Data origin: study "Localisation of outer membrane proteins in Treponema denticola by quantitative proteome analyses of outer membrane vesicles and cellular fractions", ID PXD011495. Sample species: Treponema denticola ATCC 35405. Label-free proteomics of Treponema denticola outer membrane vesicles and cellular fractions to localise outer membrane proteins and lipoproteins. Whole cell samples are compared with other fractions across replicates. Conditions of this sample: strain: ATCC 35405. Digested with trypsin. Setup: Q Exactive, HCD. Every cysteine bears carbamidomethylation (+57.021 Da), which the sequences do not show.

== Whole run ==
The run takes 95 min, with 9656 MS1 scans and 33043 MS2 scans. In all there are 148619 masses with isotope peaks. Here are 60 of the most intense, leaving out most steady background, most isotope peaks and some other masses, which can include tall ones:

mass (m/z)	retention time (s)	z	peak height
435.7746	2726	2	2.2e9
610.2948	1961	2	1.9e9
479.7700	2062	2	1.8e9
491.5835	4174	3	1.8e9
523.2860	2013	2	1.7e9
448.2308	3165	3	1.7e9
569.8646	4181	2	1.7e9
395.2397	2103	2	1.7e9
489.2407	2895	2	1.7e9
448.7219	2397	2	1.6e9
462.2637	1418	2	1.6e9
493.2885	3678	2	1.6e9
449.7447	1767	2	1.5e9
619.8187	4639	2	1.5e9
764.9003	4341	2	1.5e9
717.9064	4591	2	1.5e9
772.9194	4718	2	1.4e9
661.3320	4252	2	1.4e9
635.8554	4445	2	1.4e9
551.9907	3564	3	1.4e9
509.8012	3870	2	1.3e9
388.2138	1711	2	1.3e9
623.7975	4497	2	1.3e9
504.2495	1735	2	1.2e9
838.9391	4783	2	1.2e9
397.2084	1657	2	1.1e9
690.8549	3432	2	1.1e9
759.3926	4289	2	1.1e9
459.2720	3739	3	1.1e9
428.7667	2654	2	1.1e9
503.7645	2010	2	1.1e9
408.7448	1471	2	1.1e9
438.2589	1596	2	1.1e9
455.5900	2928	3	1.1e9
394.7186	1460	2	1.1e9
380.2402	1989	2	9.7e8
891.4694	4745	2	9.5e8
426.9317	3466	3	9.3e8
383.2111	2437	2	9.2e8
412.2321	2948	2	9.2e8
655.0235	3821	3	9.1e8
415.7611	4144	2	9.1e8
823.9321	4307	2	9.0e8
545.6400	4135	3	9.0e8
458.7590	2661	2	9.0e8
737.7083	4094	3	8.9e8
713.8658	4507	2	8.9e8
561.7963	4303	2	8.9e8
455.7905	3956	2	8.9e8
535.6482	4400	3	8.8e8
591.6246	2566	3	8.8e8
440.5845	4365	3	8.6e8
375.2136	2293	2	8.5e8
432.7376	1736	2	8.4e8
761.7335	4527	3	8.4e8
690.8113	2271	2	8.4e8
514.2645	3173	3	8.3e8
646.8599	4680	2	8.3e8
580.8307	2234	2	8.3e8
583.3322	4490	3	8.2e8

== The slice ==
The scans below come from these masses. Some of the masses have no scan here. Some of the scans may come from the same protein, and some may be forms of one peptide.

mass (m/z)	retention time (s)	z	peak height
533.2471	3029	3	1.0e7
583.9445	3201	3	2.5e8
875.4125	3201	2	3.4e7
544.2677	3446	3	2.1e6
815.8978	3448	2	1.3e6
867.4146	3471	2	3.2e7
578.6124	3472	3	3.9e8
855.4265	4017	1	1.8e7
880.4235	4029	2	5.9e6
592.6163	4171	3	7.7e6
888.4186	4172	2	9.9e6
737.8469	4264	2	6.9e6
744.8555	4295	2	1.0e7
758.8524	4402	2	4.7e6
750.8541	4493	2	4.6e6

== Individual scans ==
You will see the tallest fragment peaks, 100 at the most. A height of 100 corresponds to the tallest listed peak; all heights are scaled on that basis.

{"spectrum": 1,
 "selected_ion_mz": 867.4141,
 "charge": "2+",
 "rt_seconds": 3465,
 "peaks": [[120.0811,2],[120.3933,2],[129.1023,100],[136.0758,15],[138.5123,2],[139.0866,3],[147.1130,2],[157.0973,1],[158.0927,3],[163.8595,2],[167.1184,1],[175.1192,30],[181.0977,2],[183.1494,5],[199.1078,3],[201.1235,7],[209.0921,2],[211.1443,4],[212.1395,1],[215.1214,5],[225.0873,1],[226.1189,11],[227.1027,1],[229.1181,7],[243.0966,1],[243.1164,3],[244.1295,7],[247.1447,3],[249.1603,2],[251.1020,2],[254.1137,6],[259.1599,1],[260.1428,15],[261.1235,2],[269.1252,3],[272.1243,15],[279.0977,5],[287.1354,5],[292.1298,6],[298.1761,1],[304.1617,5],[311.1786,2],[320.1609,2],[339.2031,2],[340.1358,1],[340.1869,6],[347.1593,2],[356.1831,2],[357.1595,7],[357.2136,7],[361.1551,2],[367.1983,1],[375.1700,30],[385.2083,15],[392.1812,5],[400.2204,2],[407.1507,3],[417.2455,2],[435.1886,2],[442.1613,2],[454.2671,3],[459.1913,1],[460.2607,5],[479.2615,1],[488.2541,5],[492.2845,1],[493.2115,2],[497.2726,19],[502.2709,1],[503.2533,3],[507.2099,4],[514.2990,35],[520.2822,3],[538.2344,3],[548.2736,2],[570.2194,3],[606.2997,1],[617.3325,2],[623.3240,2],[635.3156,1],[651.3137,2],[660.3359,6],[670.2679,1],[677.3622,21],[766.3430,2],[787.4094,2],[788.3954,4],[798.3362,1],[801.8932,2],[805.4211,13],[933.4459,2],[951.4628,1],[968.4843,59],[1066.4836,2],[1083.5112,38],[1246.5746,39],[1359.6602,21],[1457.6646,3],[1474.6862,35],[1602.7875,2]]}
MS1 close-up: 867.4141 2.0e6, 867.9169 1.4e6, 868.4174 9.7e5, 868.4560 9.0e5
Sequence: MKDLYDYQYPIER
Certainty: 99%
From: Cytoplasmic filament protein A (cfpA, Q73PF7)
Assigned peaks:
- 136.0758: Y immonium
- 158.0927: y1-NH3
- 175.1192: y1
- 183.1494: int PI-CO
- 201.1235: int DL-CO
- 211.1443: int PI
- 229.1181: int DL
- 243.1164: b2-NH3
- 244.1295: int KD
- 251.1020: int YD-CO
- 260.1428: b2
- 261.1235: int YP
- 279.0977: int YD
- 287.1354: y2-NH3
- 292.1298: int YQ
- 304.1617: y2
- 340.1869: int PIE
- 357.1595: b3-H2O
- 357.2136: int KDL
- 375.1700: b3
- 392.1812: int DLY
- 400.2204: y3-NH3
- 417.2455: y3
- 442.1613: int YDY
- 460.2607: a4
- 488.2541: b4
- 497.2726: y4-NH3
- 503.2533: int YPIE
- 507.2099: int DLYD
- 514.2990: y4
- 570.2194: int YDYQ
- 623.3240: a5
- 651.3137: b5
- 660.3359: y5-NH3
- 677.3622: y5
- 766.3430: b6
- 787.4094: y6-H2O
- 788.3954: y6-NH3
- 801.8932: y12++
- 805.4211: y6
- 951.4628: y7-NH3
- 968.4843: y7
- 1066.4836: y8-NH3
- 1083.5112: y8
- 1246.5746: y9
- 1359.6602: y10
- 1457.6646: y11-NH3
- 1474.6862: y11
- 1602.7875: y12

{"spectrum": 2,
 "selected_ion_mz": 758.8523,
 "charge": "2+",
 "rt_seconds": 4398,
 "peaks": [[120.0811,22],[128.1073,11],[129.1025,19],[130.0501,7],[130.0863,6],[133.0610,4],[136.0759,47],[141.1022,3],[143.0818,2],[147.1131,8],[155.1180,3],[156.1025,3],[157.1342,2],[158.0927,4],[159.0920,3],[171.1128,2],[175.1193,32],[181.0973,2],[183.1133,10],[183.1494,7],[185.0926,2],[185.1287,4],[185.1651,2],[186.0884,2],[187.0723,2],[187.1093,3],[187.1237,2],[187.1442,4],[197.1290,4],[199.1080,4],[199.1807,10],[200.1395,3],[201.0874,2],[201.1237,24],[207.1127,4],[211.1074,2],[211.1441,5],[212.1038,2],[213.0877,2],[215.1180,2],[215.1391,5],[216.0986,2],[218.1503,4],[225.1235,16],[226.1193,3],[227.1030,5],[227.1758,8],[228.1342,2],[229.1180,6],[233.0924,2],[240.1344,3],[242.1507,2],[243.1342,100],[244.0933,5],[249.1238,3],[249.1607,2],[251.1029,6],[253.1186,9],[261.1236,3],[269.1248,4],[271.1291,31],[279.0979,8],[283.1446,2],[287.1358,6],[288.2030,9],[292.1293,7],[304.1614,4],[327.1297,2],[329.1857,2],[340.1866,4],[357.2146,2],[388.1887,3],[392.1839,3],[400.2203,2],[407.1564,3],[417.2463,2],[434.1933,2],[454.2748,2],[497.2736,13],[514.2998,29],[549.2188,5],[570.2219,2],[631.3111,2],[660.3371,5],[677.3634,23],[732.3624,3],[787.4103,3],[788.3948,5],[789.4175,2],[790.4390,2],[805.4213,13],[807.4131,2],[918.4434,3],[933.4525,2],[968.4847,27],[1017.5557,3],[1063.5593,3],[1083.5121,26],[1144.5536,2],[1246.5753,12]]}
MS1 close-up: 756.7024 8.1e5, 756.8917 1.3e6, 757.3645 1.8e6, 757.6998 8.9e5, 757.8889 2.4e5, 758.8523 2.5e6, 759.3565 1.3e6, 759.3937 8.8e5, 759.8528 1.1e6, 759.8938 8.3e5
Relative to scan 1, the neutral mass is about 217.12 Da lighter. Recurring here: that scan's y2, y3, y4, y5, y6, y7, y8 and y9. Shifted by that mass: that scan's b4 to 271.1291 (b2 here), b5 to 434.1933 (b3 here), b6 to 549.2188 (b4 here).
Sequence: [+42.0106]-DLYDYQYPIER
Certainty: 85%
From: Cytoplasmic filament protein A (cfpA, Q73PF7)
Assigned peaks:
- 130.0501: a1
- 136.0759: Y immonium
- 158.0927: y1-NH3
- 175.1193: y1
- 183.1494: int PI-CO
- 211.1441: int PI
- 243.1342: a2
- 251.1029: int YD-CO
- 253.1186: b2-H2O
- 261.1236: int YP
- 271.1291: b2
- 279.0979: int YD
- 287.1358: y2-NH3
- 292.1293: int YQ
- 304.1614: y2
- 340.1866: int PIE
- 392.1839: int LYD
- 400.2203: y3-NH3
- 407.1564: int DYQ
- 417.2463: y3
- 434.1933: b3
- 497.2736: y4-NH3
- 514.2998: y4
- 549.2188: b4
- 570.2219: int YDYQ
- 660.3371: y5-NH3
- 677.3634: y5
- 787.4103: y6-H2O
- 788.3948: y6-NH3
- 805.4213: y6
- 968.4847: y7
- 1083.5121: y8
- 1246.5753: y9

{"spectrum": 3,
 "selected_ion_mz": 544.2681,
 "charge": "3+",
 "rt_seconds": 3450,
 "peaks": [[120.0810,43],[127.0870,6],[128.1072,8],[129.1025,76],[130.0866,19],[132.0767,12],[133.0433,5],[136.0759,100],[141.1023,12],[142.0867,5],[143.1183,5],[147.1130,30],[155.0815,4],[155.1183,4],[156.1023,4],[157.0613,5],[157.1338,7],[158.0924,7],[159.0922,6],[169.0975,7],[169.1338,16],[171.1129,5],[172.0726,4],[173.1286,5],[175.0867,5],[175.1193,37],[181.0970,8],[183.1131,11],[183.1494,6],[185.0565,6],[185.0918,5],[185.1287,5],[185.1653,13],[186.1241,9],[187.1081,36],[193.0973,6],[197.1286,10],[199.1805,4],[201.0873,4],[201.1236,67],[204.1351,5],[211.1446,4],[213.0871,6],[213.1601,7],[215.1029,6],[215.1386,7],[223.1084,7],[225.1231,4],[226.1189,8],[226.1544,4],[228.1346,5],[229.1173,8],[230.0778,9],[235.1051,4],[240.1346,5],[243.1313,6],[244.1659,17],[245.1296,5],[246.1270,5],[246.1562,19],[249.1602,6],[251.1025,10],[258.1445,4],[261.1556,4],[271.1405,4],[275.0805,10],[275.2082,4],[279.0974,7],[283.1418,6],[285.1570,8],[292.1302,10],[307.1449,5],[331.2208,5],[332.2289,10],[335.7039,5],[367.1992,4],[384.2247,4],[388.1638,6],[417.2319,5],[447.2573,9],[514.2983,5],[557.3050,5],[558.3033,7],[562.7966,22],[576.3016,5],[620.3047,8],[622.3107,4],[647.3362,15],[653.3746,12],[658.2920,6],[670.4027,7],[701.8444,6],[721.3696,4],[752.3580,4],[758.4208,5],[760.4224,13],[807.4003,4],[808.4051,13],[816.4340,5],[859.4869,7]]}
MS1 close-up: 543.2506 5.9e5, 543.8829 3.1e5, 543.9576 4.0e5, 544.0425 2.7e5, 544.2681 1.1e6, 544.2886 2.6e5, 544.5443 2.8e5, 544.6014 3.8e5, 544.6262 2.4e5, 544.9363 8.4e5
Sequence: DLYDYQYPIERR
Certainty: 99%
From: Cytoplasmic filament protein A (cfpA, Q73PF7)
Assigned peaks:
- 136.0759: Y immonium
- 158.0924: y1-NH3
- 175.1193: y1
- 201.1236: a2
- 229.1173: b2
- 331.2208: y2
- 335.7039: y5++
- 417.2319: y6++
- 562.7966: y8++
- 620.3047: y9++
- 653.3746: y5-NH3
- 670.4027: y5
- 701.8444: y10++
- 816.4340: y6-NH3
Apparently also in the isolation window: NCIVNGLVLAEDGKK, charge 3, m/z 543.96; its peaks: y1 147.1130, b2 275.0805, y2 275.2082, y3 332.2289, b3 388.1638, y4 447.2573, y5 576.3016, y6 647.3362, y7 760.4224, y8 859.4869

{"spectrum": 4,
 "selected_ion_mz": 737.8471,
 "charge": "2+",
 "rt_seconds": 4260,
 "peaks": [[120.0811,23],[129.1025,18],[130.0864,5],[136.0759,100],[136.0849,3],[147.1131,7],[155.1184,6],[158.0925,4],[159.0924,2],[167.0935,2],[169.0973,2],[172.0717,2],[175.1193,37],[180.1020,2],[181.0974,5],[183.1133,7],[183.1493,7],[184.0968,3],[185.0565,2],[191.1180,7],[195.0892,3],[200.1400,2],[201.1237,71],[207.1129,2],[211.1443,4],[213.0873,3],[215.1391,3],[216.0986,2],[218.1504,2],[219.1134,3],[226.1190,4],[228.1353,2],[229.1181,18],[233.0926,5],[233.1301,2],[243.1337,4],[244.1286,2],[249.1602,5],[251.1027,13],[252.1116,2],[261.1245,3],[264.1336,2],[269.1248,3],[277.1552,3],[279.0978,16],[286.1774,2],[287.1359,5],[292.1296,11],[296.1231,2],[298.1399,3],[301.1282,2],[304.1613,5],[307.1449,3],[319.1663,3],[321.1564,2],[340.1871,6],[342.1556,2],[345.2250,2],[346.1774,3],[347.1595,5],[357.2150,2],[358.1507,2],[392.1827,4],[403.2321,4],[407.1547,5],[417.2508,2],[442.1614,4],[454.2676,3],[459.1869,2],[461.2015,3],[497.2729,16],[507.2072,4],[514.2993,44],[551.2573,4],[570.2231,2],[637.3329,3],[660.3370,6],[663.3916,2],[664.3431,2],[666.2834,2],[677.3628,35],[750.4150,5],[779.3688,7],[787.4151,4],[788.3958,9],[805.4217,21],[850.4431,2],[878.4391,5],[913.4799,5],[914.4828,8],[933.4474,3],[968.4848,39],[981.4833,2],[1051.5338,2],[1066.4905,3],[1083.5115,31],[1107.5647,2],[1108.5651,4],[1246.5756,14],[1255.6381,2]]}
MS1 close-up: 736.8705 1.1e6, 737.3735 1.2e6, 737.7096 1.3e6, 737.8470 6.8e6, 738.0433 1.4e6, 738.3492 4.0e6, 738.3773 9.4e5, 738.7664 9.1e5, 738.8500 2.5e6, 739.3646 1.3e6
Compared with scan 2, the neutral mass is about 42.01 Da lighter. Recurring here: that scan's y2, y3, y4, y5, y6, y7, y8 and y9. Moved by the same mass: that scan's b2 to 229.1181, b3 to 392.1827, b4 to 507.2072.
Sequence: DLYDYQYPIER
Certainty: 99%
From: Cytoplasmic filament protein A (cfpA, Q73PF7)
Assigned peaks:
- 136.0759: Y immonium
- 158.0925: y1-NH3
- 175.1193: y1
- 183.1493: int PI-CO
- 201.1237: a2
- 211.1443: int PI
- 215.1391: int IE-CO
- 229.1181: b2
- 233.1301: int YP-CO
- 243.1337: int IE
- 249.1602: int LY-CO
- 251.1027: int YD-CO
- 261.1245: int YP
- 264.1336: int YQ-CO
- 277.1552: int LY
- 279.0978: int YD
- 287.1359: y2-NH3
- 292.1296: int YQ
- 304.1613: y2
- 340.1871: int PIE
- 392.1827: b3
- 407.1547: int DYQ
- 417.2508: y3
- 442.1614: int YDY
- 497.2729: y4-NH3
- 507.2072: b4
- 514.2993: y4
- 570.2231: int YDYQ
- 660.3370: y5-NH3
- 677.3628: y5
- 787.4151: y6-H2O
- 788.3958: y6-NH3
- 805.4217: y6
- 968.4848: y7
- 1066.4905: y8-NH3
- 1083.5115: y8
- 1246.5756: y9

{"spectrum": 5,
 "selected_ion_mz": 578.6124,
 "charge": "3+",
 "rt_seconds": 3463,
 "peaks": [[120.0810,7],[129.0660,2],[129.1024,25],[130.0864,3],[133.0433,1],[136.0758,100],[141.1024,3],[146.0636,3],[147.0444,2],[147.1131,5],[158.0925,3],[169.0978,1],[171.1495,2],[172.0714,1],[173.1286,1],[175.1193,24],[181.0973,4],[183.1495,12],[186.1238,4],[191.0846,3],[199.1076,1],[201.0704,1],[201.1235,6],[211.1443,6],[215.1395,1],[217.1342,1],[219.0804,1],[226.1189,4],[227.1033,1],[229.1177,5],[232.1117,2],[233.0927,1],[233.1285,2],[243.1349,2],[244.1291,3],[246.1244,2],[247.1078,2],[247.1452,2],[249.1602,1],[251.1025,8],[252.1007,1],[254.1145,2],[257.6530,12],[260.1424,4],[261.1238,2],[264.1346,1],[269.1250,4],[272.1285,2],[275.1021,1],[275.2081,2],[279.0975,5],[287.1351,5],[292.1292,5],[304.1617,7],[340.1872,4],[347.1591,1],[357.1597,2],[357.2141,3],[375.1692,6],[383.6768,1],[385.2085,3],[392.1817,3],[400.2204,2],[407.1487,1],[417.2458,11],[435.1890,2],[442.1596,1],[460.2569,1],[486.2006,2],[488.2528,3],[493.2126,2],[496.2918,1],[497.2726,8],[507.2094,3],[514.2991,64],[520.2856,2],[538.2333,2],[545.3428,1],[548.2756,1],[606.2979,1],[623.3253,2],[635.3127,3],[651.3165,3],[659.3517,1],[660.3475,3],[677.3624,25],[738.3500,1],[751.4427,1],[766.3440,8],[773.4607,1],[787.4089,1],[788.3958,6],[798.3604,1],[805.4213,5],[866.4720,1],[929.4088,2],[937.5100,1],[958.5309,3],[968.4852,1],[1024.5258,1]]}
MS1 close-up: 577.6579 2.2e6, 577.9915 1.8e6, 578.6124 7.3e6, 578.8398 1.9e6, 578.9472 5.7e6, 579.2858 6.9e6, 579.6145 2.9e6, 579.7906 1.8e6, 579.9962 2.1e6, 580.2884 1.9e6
Same neutral mass as scan 1, in a different charge state and at about the same time. Recurring here: scan 1's b6, y1, y2, y3, y4, y5, y6 and y7.
Sequence: MKDLYDYQYPIER
Certainty: 99%
From: Cytoplasmic filament protein A (cfpA, Q73PF7)
Assigned peaks:
- 136.0758: Y immonium
- 158.0925: y1-NH3
- 175.1193: y1
- 183.1495: int PI-CO
- 201.1235: int DL-CO
- 211.1443: int PI
- 215.1395: int IE-CO
- 229.1177: int DL
- 233.1285: int YP-CO
- 243.1349: int IE
- 244.1291: int KD
- 251.1025: int YD-CO
- 257.6530: y4++
- 260.1424: b2
- 261.1238: int YP
- 264.1346: int YQ-CO
- 279.0975: int YD
- 287.1351: y2-NH3
- 292.1292: int YQ
- 304.1617: y2
- 340.1872: int PIE
- 357.1597: b3-H2O
- 357.2141: int KDL
- 375.1692: b3
- 383.6768: b6++
- 392.1817: int DLY
- 400.2204: y3-NH3
- 417.2458: y3
- 442.1596: int YDY
- 460.2569: a4
- 488.2528: b4
- 496.2918: y4-H2O
- 497.2726: y4-NH3
- 507.2094: int DLYD
- 514.2991: y4
- 623.3253: a5
- 651.3165: b5
- 659.3517: y5-H2O
- 677.3624: y5
- 738.3500: a6
- 766.3440: b6
- 787.4089: y6-H2O
- 788.3958: y6-NH3
- 805.4213: y6
- 929.4088: b7
- 968.4852: y7

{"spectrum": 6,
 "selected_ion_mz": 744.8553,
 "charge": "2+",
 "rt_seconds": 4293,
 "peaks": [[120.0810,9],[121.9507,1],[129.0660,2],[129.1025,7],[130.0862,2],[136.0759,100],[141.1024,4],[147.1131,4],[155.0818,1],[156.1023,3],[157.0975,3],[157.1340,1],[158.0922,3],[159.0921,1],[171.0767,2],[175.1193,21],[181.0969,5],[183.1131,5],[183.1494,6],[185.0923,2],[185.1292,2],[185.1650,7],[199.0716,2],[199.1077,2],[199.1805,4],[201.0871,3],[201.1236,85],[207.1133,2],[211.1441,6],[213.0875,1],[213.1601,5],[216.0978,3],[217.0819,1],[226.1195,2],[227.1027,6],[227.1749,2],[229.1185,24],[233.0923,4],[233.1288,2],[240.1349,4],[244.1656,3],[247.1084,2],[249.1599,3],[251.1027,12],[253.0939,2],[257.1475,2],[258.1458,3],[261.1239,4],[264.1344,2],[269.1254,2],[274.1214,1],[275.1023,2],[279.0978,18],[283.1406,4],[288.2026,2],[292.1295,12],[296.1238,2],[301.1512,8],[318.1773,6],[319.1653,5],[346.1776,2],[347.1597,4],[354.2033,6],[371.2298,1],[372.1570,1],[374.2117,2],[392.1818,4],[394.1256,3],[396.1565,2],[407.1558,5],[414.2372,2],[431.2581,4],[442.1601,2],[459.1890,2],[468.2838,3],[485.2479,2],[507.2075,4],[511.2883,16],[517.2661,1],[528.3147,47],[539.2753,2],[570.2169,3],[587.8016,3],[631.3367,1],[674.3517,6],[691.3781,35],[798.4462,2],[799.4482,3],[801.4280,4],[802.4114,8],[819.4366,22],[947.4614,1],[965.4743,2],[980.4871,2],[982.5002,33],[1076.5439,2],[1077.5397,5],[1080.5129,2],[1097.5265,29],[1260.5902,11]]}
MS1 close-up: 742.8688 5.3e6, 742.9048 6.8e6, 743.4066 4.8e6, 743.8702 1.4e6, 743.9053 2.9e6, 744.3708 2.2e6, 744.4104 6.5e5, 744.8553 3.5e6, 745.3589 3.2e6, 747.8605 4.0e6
Against scan 4, the neutral mass is about 14.02 Da heavier. Recurring here: that scan's b2, b3, b4 and y1. Shifted by that mass: that scan's y2 to 318.1773, y3 to 431.2581, y4 to 528.3147, y5 to 691.3781, y6 to 819.4366.
Sequence: DLYDYQYPIE[+14.0157]R
Certainty: 90%
From: Cytoplasmic filament protein A (cfpA, Q73PF7)
Assigned peaks:
- 136.0759: Y immonium
- 158.0922: y1-NH3
- 175.1193: y1
- 183.1494: int PI-CO
- 201.1236: a2
- 211.1441: int PI
- 229.1185: b2
- 233.1288: int YP-CO
- 251.1027: int YD-CO
- 257.1475: int IE[+14.0157]
- 261.1239: int YP
- 264.1344: int YQ-CO
- 279.0978: int YD
- 292.1295: int YQ
- 301.1512: y2-NH3
- 318.1773: y2
- 354.2033: int PIE[+14.0157]
- 392.1818: b3
- 407.1558: int DYQ
- 414.2372: y3-NH3
- 431.2581: y3
- 442.1601: int YDY
- 507.2075: b4
- 511.2883: y4-NH3
- 517.2661: int YPIE[+14.0157]
- 528.3147: y4
- 570.2169: int YDYQ
- 674.3517: y5-NH3
- 691.3781: y5
- 801.4280: y6-H2O
- 802.4114: y6-NH3
- 819.4366: y6
- 965.4743: y7-NH3
- 982.5002: y7
- 1097.5265: y8
- 1260.5902: y9

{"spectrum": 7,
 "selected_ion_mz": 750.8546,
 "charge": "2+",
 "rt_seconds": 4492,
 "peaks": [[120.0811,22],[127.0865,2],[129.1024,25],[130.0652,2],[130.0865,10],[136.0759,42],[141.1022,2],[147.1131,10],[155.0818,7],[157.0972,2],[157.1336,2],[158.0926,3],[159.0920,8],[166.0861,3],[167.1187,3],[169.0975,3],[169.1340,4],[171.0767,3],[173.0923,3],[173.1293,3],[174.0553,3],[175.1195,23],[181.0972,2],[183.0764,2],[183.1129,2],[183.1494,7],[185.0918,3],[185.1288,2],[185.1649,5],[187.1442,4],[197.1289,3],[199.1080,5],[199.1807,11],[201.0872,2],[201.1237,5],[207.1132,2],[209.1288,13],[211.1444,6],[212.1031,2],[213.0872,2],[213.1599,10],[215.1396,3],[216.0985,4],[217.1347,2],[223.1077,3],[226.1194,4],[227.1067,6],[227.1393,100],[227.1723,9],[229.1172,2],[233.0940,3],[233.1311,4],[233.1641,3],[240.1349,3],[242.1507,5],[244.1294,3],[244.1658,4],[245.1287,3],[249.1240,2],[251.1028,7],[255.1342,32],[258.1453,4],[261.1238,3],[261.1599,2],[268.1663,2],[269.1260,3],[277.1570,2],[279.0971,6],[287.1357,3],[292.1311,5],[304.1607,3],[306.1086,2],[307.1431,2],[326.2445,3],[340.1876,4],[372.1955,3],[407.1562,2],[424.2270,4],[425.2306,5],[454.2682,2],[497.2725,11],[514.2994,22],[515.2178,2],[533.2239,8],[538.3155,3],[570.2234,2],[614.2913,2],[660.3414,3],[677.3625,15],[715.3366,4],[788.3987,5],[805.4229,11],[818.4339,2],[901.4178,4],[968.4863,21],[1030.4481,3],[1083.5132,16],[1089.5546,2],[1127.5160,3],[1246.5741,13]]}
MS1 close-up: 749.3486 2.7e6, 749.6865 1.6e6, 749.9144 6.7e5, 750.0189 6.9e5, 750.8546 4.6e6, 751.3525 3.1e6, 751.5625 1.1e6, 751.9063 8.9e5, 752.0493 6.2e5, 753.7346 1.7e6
Relative to scan 4, this peptide measures about 26.02 Da heavier. Recurring here: that scan's y1, y2, y4, y5, y6, y7, y8 and y9. Shifted by that mass: scan 4's b2 to 255.1342, b4 to 533.2239.
Sequence: [+26.0157]-DLYDYQYPIER
Certainty: 85%
From: Cytoplasmic filament protein A (cfpA, Q73PF7)
Assigned peaks:
- 136.0759: Y immonium
- 158.0926: y1-NH3
- 175.1195: y1
- 183.1494: int PI-CO
- 211.1444: int PI
- 227.1393: a2
- 233.1311: int YP-CO
- 251.1028: int YD-CO
- 255.1342: b2
- 261.1238: int YP
- 277.1570: int LY
- 279.0971: int YD
- 287.1357: y2-NH3
- 292.1311: int YQ
- 304.1607: y2
- 340.1876: int PIE
- 407.1562: int DYQ
- 497.2725: y4-NH3
- 514.2994: y4
- 515.2178: b4-H2O
- 533.2239: b4
- 570.2234: int YDYQ
- 660.3414: y5-NH3
- 677.3625: y5
- 788.3987: y6-NH3
- 805.4229: y6
- 968.4863: y7
- 1083.5132: y8
- 1246.5741: y9

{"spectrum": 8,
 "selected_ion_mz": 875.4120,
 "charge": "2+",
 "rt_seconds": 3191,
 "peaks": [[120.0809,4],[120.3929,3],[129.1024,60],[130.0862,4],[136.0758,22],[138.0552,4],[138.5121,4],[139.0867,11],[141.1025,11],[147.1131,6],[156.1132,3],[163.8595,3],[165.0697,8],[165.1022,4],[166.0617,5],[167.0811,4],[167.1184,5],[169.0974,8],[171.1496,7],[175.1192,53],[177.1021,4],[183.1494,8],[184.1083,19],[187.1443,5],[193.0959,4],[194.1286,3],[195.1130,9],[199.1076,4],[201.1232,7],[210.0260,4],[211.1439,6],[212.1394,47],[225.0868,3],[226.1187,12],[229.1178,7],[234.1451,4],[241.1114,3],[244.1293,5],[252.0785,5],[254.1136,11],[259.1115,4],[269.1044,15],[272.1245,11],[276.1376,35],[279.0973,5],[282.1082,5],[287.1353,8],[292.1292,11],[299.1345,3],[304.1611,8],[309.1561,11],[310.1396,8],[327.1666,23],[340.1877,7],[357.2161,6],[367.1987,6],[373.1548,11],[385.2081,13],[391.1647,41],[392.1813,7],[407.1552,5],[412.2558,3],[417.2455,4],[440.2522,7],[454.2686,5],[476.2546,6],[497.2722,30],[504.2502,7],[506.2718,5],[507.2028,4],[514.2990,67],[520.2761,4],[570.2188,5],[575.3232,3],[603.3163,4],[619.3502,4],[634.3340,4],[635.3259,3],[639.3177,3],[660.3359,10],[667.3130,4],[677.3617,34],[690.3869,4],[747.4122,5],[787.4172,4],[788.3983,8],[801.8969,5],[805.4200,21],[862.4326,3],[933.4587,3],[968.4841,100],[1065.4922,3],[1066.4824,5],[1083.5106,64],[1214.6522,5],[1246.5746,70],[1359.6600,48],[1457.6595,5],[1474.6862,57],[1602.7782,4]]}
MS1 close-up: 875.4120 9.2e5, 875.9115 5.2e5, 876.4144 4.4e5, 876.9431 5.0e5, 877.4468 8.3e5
Compared with scan 5, the neutral mass is about 15.99 Da heavier. Recurring here: scan 5's y1, y2, y3, y4, y5, y6 and y7. Shifted by that mass: that scan's b2 to 276.1376, b3 to 391.1647, b4 to 504.2502, b5 to 667.3130.
Sequence: M[+15.9949]KDLYDYQYPIER
Certainty: 99%
From: Cytoplasmic filament protein A (cfpA, Q73PF7)
Assigned peaks:
- 136.0758: Y immonium
- 175.1192: y1
- 183.1494: int PI-CO
- 201.1232: int DL-CO
- 211.1439: int PI
- 212.1394: b2-CH4SO
- 229.1178: int DL
- 244.1293: int KD
- 259.1115: b2-NH3
- 276.1376: b2
- 279.0973: int YD
- 287.1353: y2-NH3
- 292.1292: int YQ
- 304.1611: y2
- 327.1666: b3-CH4SO
- 340.1877: int PIE
- 357.2161: int KDL
- 373.1548: b3-H2O
- 391.1647: b3
- 392.1813: int DLY
- 407.1552: int DYQ
- 417.2455: y3
- 440.2522: b4-CH4SO
- 476.2546: a4
- 497.2722: y4-NH3
- 504.2502: b4
- 514.2990: y4
- 520.2761: int KDLY
- 570.2188: int YDYQ
- 603.3163: b5-CH4SO
- 639.3177: a5
- 660.3359: y5-NH3
- 667.3130: b5
- 677.3617: y5
- 787.4172: y6-H2O
- 788.3983: y6-NH3
- 801.8969: y12++
- 805.4200: y6
- 968.4841: y7
- 1065.4922: y8-H2O
- 1066.4824: y8-NH3
- 1083.5106: y8
- 1246.5746: y9
- 1359.6600: y10
- 1457.6595: y11-NH3
- 1474.6862: y11
- 1602.7782: y12

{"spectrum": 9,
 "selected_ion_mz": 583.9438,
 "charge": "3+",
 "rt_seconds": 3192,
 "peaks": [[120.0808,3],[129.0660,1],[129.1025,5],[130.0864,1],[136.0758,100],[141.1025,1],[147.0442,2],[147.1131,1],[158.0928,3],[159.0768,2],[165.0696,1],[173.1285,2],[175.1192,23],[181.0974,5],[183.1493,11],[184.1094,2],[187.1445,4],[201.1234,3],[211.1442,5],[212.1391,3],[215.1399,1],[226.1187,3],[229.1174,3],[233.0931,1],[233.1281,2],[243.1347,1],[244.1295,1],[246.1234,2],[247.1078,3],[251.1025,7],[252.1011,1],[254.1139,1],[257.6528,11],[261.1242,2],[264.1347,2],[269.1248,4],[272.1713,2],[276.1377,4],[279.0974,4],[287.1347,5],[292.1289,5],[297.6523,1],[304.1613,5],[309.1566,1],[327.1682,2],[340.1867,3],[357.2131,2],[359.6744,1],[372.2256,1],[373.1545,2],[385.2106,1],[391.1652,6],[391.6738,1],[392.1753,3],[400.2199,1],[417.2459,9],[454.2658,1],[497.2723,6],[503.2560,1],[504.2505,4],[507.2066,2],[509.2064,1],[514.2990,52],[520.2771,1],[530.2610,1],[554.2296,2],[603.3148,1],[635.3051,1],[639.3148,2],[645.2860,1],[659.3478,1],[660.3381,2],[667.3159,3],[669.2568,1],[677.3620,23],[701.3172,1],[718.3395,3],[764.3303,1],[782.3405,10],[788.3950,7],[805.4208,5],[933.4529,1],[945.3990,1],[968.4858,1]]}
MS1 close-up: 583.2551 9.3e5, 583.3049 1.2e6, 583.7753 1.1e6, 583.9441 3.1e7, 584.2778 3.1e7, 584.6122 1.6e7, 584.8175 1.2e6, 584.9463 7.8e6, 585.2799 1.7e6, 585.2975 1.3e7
The same neutral mass as scan 8, in a different charge state and at about the same time. The peaks in common include that scan's b5, y1, y2, y3, y4, y5, y6 and y7.
Sequence: M[+15.9949]KDLYDYQYPIER
Certainty: 99%
From: Cytoplasmic filament protein A (cfpA, Q73PF7)
Assigned peaks:
- 136.0758: Y immonium
- 158.0928: y1-NH3
- 175.1192: y1
- 183.1493: int PI-CO
- 201.1234: int DL-CO
- 211.1442: int PI
- 212.1391: b2-CH4SO
- 215.1399: int IE-CO
- 229.1174: int DL
- 233.1281: int YP-CO
- 243.1347: int IE
- 244.1295: int KD
- 251.1025: int YD-CO
- 257.6528: y4++
- 261.1242: int YP
- 264.1347: int YQ-CO
- 276.1377: b2
- 279.0974: int YD
- 287.1347: y2-NH3
- 292.1289: int YQ
- 304.1613: y2
- 327.1682: b3-CH4SO
- 340.1867: int PIE
- 357.2131: int KDL
- 373.1545: b3-H2O
- 391.1652: b3
- 391.6738: b6++
- 400.2199: y3-NH3
- 417.2459: y3
- 497.2723: y4-NH3
- 504.2505: b4
- 507.2066: int DLYD
- 514.2990: y4
- 520.2771: int KDLY
- 603.3148: b5-CH4SO
- 639.3148: a5
- 659.3478: y5-H2O
- 660.3381: y5-NH3
- 667.3159: b5
- 677.3620: y5
- 718.3395: b6-CH4SO
- 764.3303: b6-H2O
- 782.3405: b6
- 788.3950: y6-NH3
- 805.4208: y6
- 945.3990: b7
- 968.4858: y7

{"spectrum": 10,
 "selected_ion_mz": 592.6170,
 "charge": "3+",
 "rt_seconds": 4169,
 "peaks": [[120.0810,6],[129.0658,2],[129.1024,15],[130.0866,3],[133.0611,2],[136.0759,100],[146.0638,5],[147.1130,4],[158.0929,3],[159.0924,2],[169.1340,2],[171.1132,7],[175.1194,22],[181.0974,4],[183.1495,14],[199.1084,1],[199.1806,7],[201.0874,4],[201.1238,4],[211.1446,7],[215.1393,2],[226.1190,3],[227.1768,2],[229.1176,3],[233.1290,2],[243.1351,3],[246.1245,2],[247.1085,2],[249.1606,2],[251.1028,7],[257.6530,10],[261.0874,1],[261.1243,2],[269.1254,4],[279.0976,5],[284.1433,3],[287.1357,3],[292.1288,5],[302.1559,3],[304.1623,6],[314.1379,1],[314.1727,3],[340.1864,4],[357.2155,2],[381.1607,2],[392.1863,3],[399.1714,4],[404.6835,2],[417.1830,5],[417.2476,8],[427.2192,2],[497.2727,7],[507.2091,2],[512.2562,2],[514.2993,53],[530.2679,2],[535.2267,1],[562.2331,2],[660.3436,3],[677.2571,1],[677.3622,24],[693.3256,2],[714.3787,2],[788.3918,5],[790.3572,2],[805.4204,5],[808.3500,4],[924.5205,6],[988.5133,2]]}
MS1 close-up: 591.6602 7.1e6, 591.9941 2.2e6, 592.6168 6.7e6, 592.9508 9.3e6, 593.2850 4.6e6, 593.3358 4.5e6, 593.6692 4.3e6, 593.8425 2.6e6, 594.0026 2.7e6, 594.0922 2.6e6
Against scan 9, this peptide measures about 26.02 Da heavier. Shared peaks include scan 9's y1, y2, y3, y4, y4++, y5 and y6. Moved by the same mass: scan 9's b2 to 302.1559, b3 to 417.1830, b4 to 530.2679, b5 to 693.3256, b6 to 808.3500.
Sequence: [+26.0157]-M[+15.9949]KDLYDYQYPIER
Certainty: 85%
From: Cytoplasmic filament protein A (cfpA, Q73PF7)
Assigned peaks:
- 136.0759: Y immonium
- 146.0638: a1
- 158.0929: y1-NH3
- 175.1194: y1
- 183.1495: int PI-CO
- 201.1238: int DL-CO
- 211.1446: int PI
- 215.1393: int IE-CO
- 229.1176: int DL
- 233.1290: int YP-CO
- 243.1351: int IE
- 251.1028: int YD-CO
- 257.6530: y4++
- 261.1243: int YP
- 279.0976: int YD
- 284.1433: b2-H2O
- 287.1357: y2-NH3
- 292.1288: int YQ
- 302.1559: b2
- 304.1623: y2
- 340.1864: int PIE
- 357.2155: int KDL
- 399.1714: b3-H2O
- 404.6835: b6++
- 417.1830: b3
- 417.2476: y3
- 497.2727: y4-NH3
- 507.2091: int DLYD
- 512.2562: b4-H2O
- 514.2993: y4
- 530.2679: b4
- 660.3436: y5-NH3
- 677.3622: y5
- 693.3256: b5
- 788.3918: y6-NH3
- 790.3572: b6-H2O
- 805.4204: y6
- 808.3500: b6

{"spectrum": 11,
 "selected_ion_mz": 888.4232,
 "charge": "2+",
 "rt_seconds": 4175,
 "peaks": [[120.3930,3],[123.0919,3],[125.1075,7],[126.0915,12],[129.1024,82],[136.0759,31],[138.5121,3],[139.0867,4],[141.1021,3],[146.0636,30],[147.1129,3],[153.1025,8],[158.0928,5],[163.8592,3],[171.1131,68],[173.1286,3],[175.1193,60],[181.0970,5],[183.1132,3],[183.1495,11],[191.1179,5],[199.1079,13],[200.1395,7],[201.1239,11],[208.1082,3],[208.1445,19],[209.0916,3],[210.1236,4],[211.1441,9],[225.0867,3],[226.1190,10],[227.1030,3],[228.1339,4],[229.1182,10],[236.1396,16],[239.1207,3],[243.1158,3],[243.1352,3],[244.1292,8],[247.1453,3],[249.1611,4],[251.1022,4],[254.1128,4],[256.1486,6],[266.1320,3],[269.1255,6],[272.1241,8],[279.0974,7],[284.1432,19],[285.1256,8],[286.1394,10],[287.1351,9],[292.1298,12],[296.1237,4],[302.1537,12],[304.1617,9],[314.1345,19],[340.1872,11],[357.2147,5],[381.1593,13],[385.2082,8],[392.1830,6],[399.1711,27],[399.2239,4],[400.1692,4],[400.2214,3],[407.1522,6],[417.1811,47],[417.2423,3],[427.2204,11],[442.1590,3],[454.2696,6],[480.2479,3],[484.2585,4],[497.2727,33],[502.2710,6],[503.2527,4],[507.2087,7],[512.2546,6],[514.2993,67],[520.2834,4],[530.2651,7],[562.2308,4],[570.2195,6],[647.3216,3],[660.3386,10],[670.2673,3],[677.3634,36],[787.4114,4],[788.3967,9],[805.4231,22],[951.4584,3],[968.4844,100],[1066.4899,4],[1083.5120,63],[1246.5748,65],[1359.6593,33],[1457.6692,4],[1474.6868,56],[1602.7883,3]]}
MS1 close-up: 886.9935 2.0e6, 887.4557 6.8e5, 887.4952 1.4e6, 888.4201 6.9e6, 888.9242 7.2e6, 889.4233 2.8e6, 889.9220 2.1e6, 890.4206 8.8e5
The same neutral mass as scan 10, in a different charge state and at about the same time. Recurring here: scan 10's b3, b4, y1, y2, y3, y4, y5 and y6.
Sequence: [+26.0157]-M[+15.9949]KDLYDYQYPIER
Certainty: 65%
From: Cytoplasmic filament protein A (cfpA, Q73PF7), if the peptide is right
Assigned peaks:
- 136.0759: Y immonium
- 146.0636: a1
- 158.0928: y1-NH3
- 175.1193: y1
- 183.1495: int PI-CO
- 201.1239: int DL-CO
- 211.1441: int PI
- 229.1182: int DL
- 243.1352: int IE
- 244.1292: int KD
- 251.1022: int YD-CO
- 279.0974: int YD
- 284.1432: b2-H2O
- 285.1256: b2-NH3
- 287.1351: y2-NH3
- 292.1298: int YQ
- 302.1537: b2
- 304.1617: y2
- 340.1872: int PIE
- 357.2147: int KDL
- 392.1830: int DLY
- 399.1711: b3-H2O
- 400.2214: y3-NH3
- 417.1811: b3
- 417.2423: y3
- 442.1590: int YDY
- 497.2727: y4-NH3
- 502.2710: a4
- 503.2527: int YPIE
- 507.2087: int DLYD
- 512.2546: b4-H2O
- 514.2993: y4
- 530.2651: b4
- 570.2195: int YDYQ
- 660.3386: y5-NH3
- 677.3634: y5
- 787.4114: y6-H2O
- 788.3967: y6-NH3
- 805.4231: y6
- 951.4584: y7-NH3
- 968.4844: y7
- 1066.4899: y8-NH3
- 1083.5120: y8
- 1246.5748: y9
- 1359.6593: y10
- 1457.6692: y11-NH3
- 1474.6868: y11
- 1602.7883: y12

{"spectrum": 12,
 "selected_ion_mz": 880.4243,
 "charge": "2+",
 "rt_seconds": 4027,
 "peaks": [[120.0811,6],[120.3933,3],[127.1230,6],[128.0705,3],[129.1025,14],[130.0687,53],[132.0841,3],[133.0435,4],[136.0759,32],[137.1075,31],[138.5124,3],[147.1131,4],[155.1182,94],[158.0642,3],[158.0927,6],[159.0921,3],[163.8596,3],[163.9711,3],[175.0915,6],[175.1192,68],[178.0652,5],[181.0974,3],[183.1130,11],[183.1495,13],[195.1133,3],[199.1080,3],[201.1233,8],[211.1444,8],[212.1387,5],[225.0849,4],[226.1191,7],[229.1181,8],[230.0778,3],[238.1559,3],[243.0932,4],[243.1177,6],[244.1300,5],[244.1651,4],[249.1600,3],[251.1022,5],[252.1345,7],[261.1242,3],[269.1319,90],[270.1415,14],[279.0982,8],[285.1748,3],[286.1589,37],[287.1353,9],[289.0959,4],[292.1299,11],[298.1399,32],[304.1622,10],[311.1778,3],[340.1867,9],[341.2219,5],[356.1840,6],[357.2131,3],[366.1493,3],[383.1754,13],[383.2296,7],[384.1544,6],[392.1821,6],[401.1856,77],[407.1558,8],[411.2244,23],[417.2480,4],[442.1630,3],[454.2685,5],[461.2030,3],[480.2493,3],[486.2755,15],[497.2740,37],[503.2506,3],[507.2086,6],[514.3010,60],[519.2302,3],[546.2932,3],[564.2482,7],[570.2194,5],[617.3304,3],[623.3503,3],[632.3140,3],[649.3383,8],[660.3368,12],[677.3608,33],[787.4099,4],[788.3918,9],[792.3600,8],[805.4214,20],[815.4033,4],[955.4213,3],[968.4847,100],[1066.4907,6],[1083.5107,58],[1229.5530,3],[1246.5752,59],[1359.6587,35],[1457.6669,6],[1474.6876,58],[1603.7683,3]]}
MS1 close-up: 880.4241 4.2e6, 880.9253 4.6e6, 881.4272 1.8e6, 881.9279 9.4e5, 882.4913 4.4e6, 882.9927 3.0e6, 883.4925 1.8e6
Against scan 10, the neutral mass is about 16.00 Da lighter. Recurring here: scan 10's y1, y2, y3, y4, y5 and y6. Shifted by that mass: scan 10's b2 to 286.1589, b3 to 401.1856, b6 to 792.3600.
Sequence: [+26.0157]-MKDLYDYQYPIER
Certainty: 75%
From: Cytoplasmic filament protein A (cfpA, Q73PF7), if the peptide is right
Assigned peaks:
- 130.0687: a1
- 136.0759: Y immonium
- 158.0642: b1
- 158.0927: y1-NH3
- 175.1192: y1
- 183.1495: int PI-CO
- 201.1233: int DL-CO
- 211.1444: int PI
- 229.1181: int DL
- 244.1300: int KD
- 251.1022: int YD-CO
- 261.1242: int YP
- 269.1319: b2-NH3
- 279.0982: int YD
- 286.1589: b2
- 287.1353: y2-NH3
- 292.1299: int YQ
- 304.1622: y2
- 340.1867: int PIE
- 357.2131: int KDL
- 383.1754: b3-H2O
- 392.1821: int DLY
- 401.1856: b3
- 407.1558: int DYQ
- 417.2480: y3
- 442.1630: int YDY
- 497.2740: y4-NH3
- 503.2506: int YPIE
- 507.2086: int DLYD
- 514.3010: y4
- 570.2194: int YDYQ
- 660.3368: y5-NH3
- 677.3608: y5
- 787.4099: y6-H2O
- 788.3918: y6-NH3
- 792.3600: b6
- 805.4214: y6
- 955.4213: b7
- 968.4847: y7
- 1066.4907: y8-NH3
- 1083.5107: y8
- 1229.5530: y9-NH3
- 1246.5752: y9
- 1359.6587: y10
- 1457.6669: y11-NH3
- 1474.6876: y11

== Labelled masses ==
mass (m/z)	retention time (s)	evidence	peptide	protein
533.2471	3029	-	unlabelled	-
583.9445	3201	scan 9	M[+15.9949]KDLYDYQYPIER	cfpA
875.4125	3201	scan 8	M[+15.9949]KDLYDYQYPIER	cfpA
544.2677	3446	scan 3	DLYDYQYPIERR	cfpA
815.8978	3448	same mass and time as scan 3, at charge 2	DLYDYQYPIERR	cfpA
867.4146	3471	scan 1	MKDLYDYQYPIER	cfpA
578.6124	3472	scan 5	MKDLYDYQYPIER	cfpA
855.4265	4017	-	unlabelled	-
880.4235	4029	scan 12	[+26.0157]-MKDLYDYQYPIER (uncertain)	cfpA, if the peptide is right
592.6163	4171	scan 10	[+26.0157]-M[+15.9949]KDLYDYQYPIER	cfpA
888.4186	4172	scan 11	[+26.0157]-M[+15.9949]KDLYDYQYPIER (uncertain)	cfpA, if the peptide is right
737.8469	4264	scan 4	DLYDYQYPIER	cfpA
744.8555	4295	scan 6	DLYDYQYPIE[+14.0157]R	cfpA
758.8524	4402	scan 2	[+42.0106]-DLYDYQYPIER	cfpA
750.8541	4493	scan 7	[+26.0157]-DLYDYQYPIER	cfpA

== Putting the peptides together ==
- Scans 1, 2, 3, 4, 5, 6, 7, 8, 9 and 10: 3 peptides of Cytoplasmic filament protein A (cfpA, Q73PF7). These scans cover residues 508-521 of its 682 residues. Scans 11 and 12 may belong here too.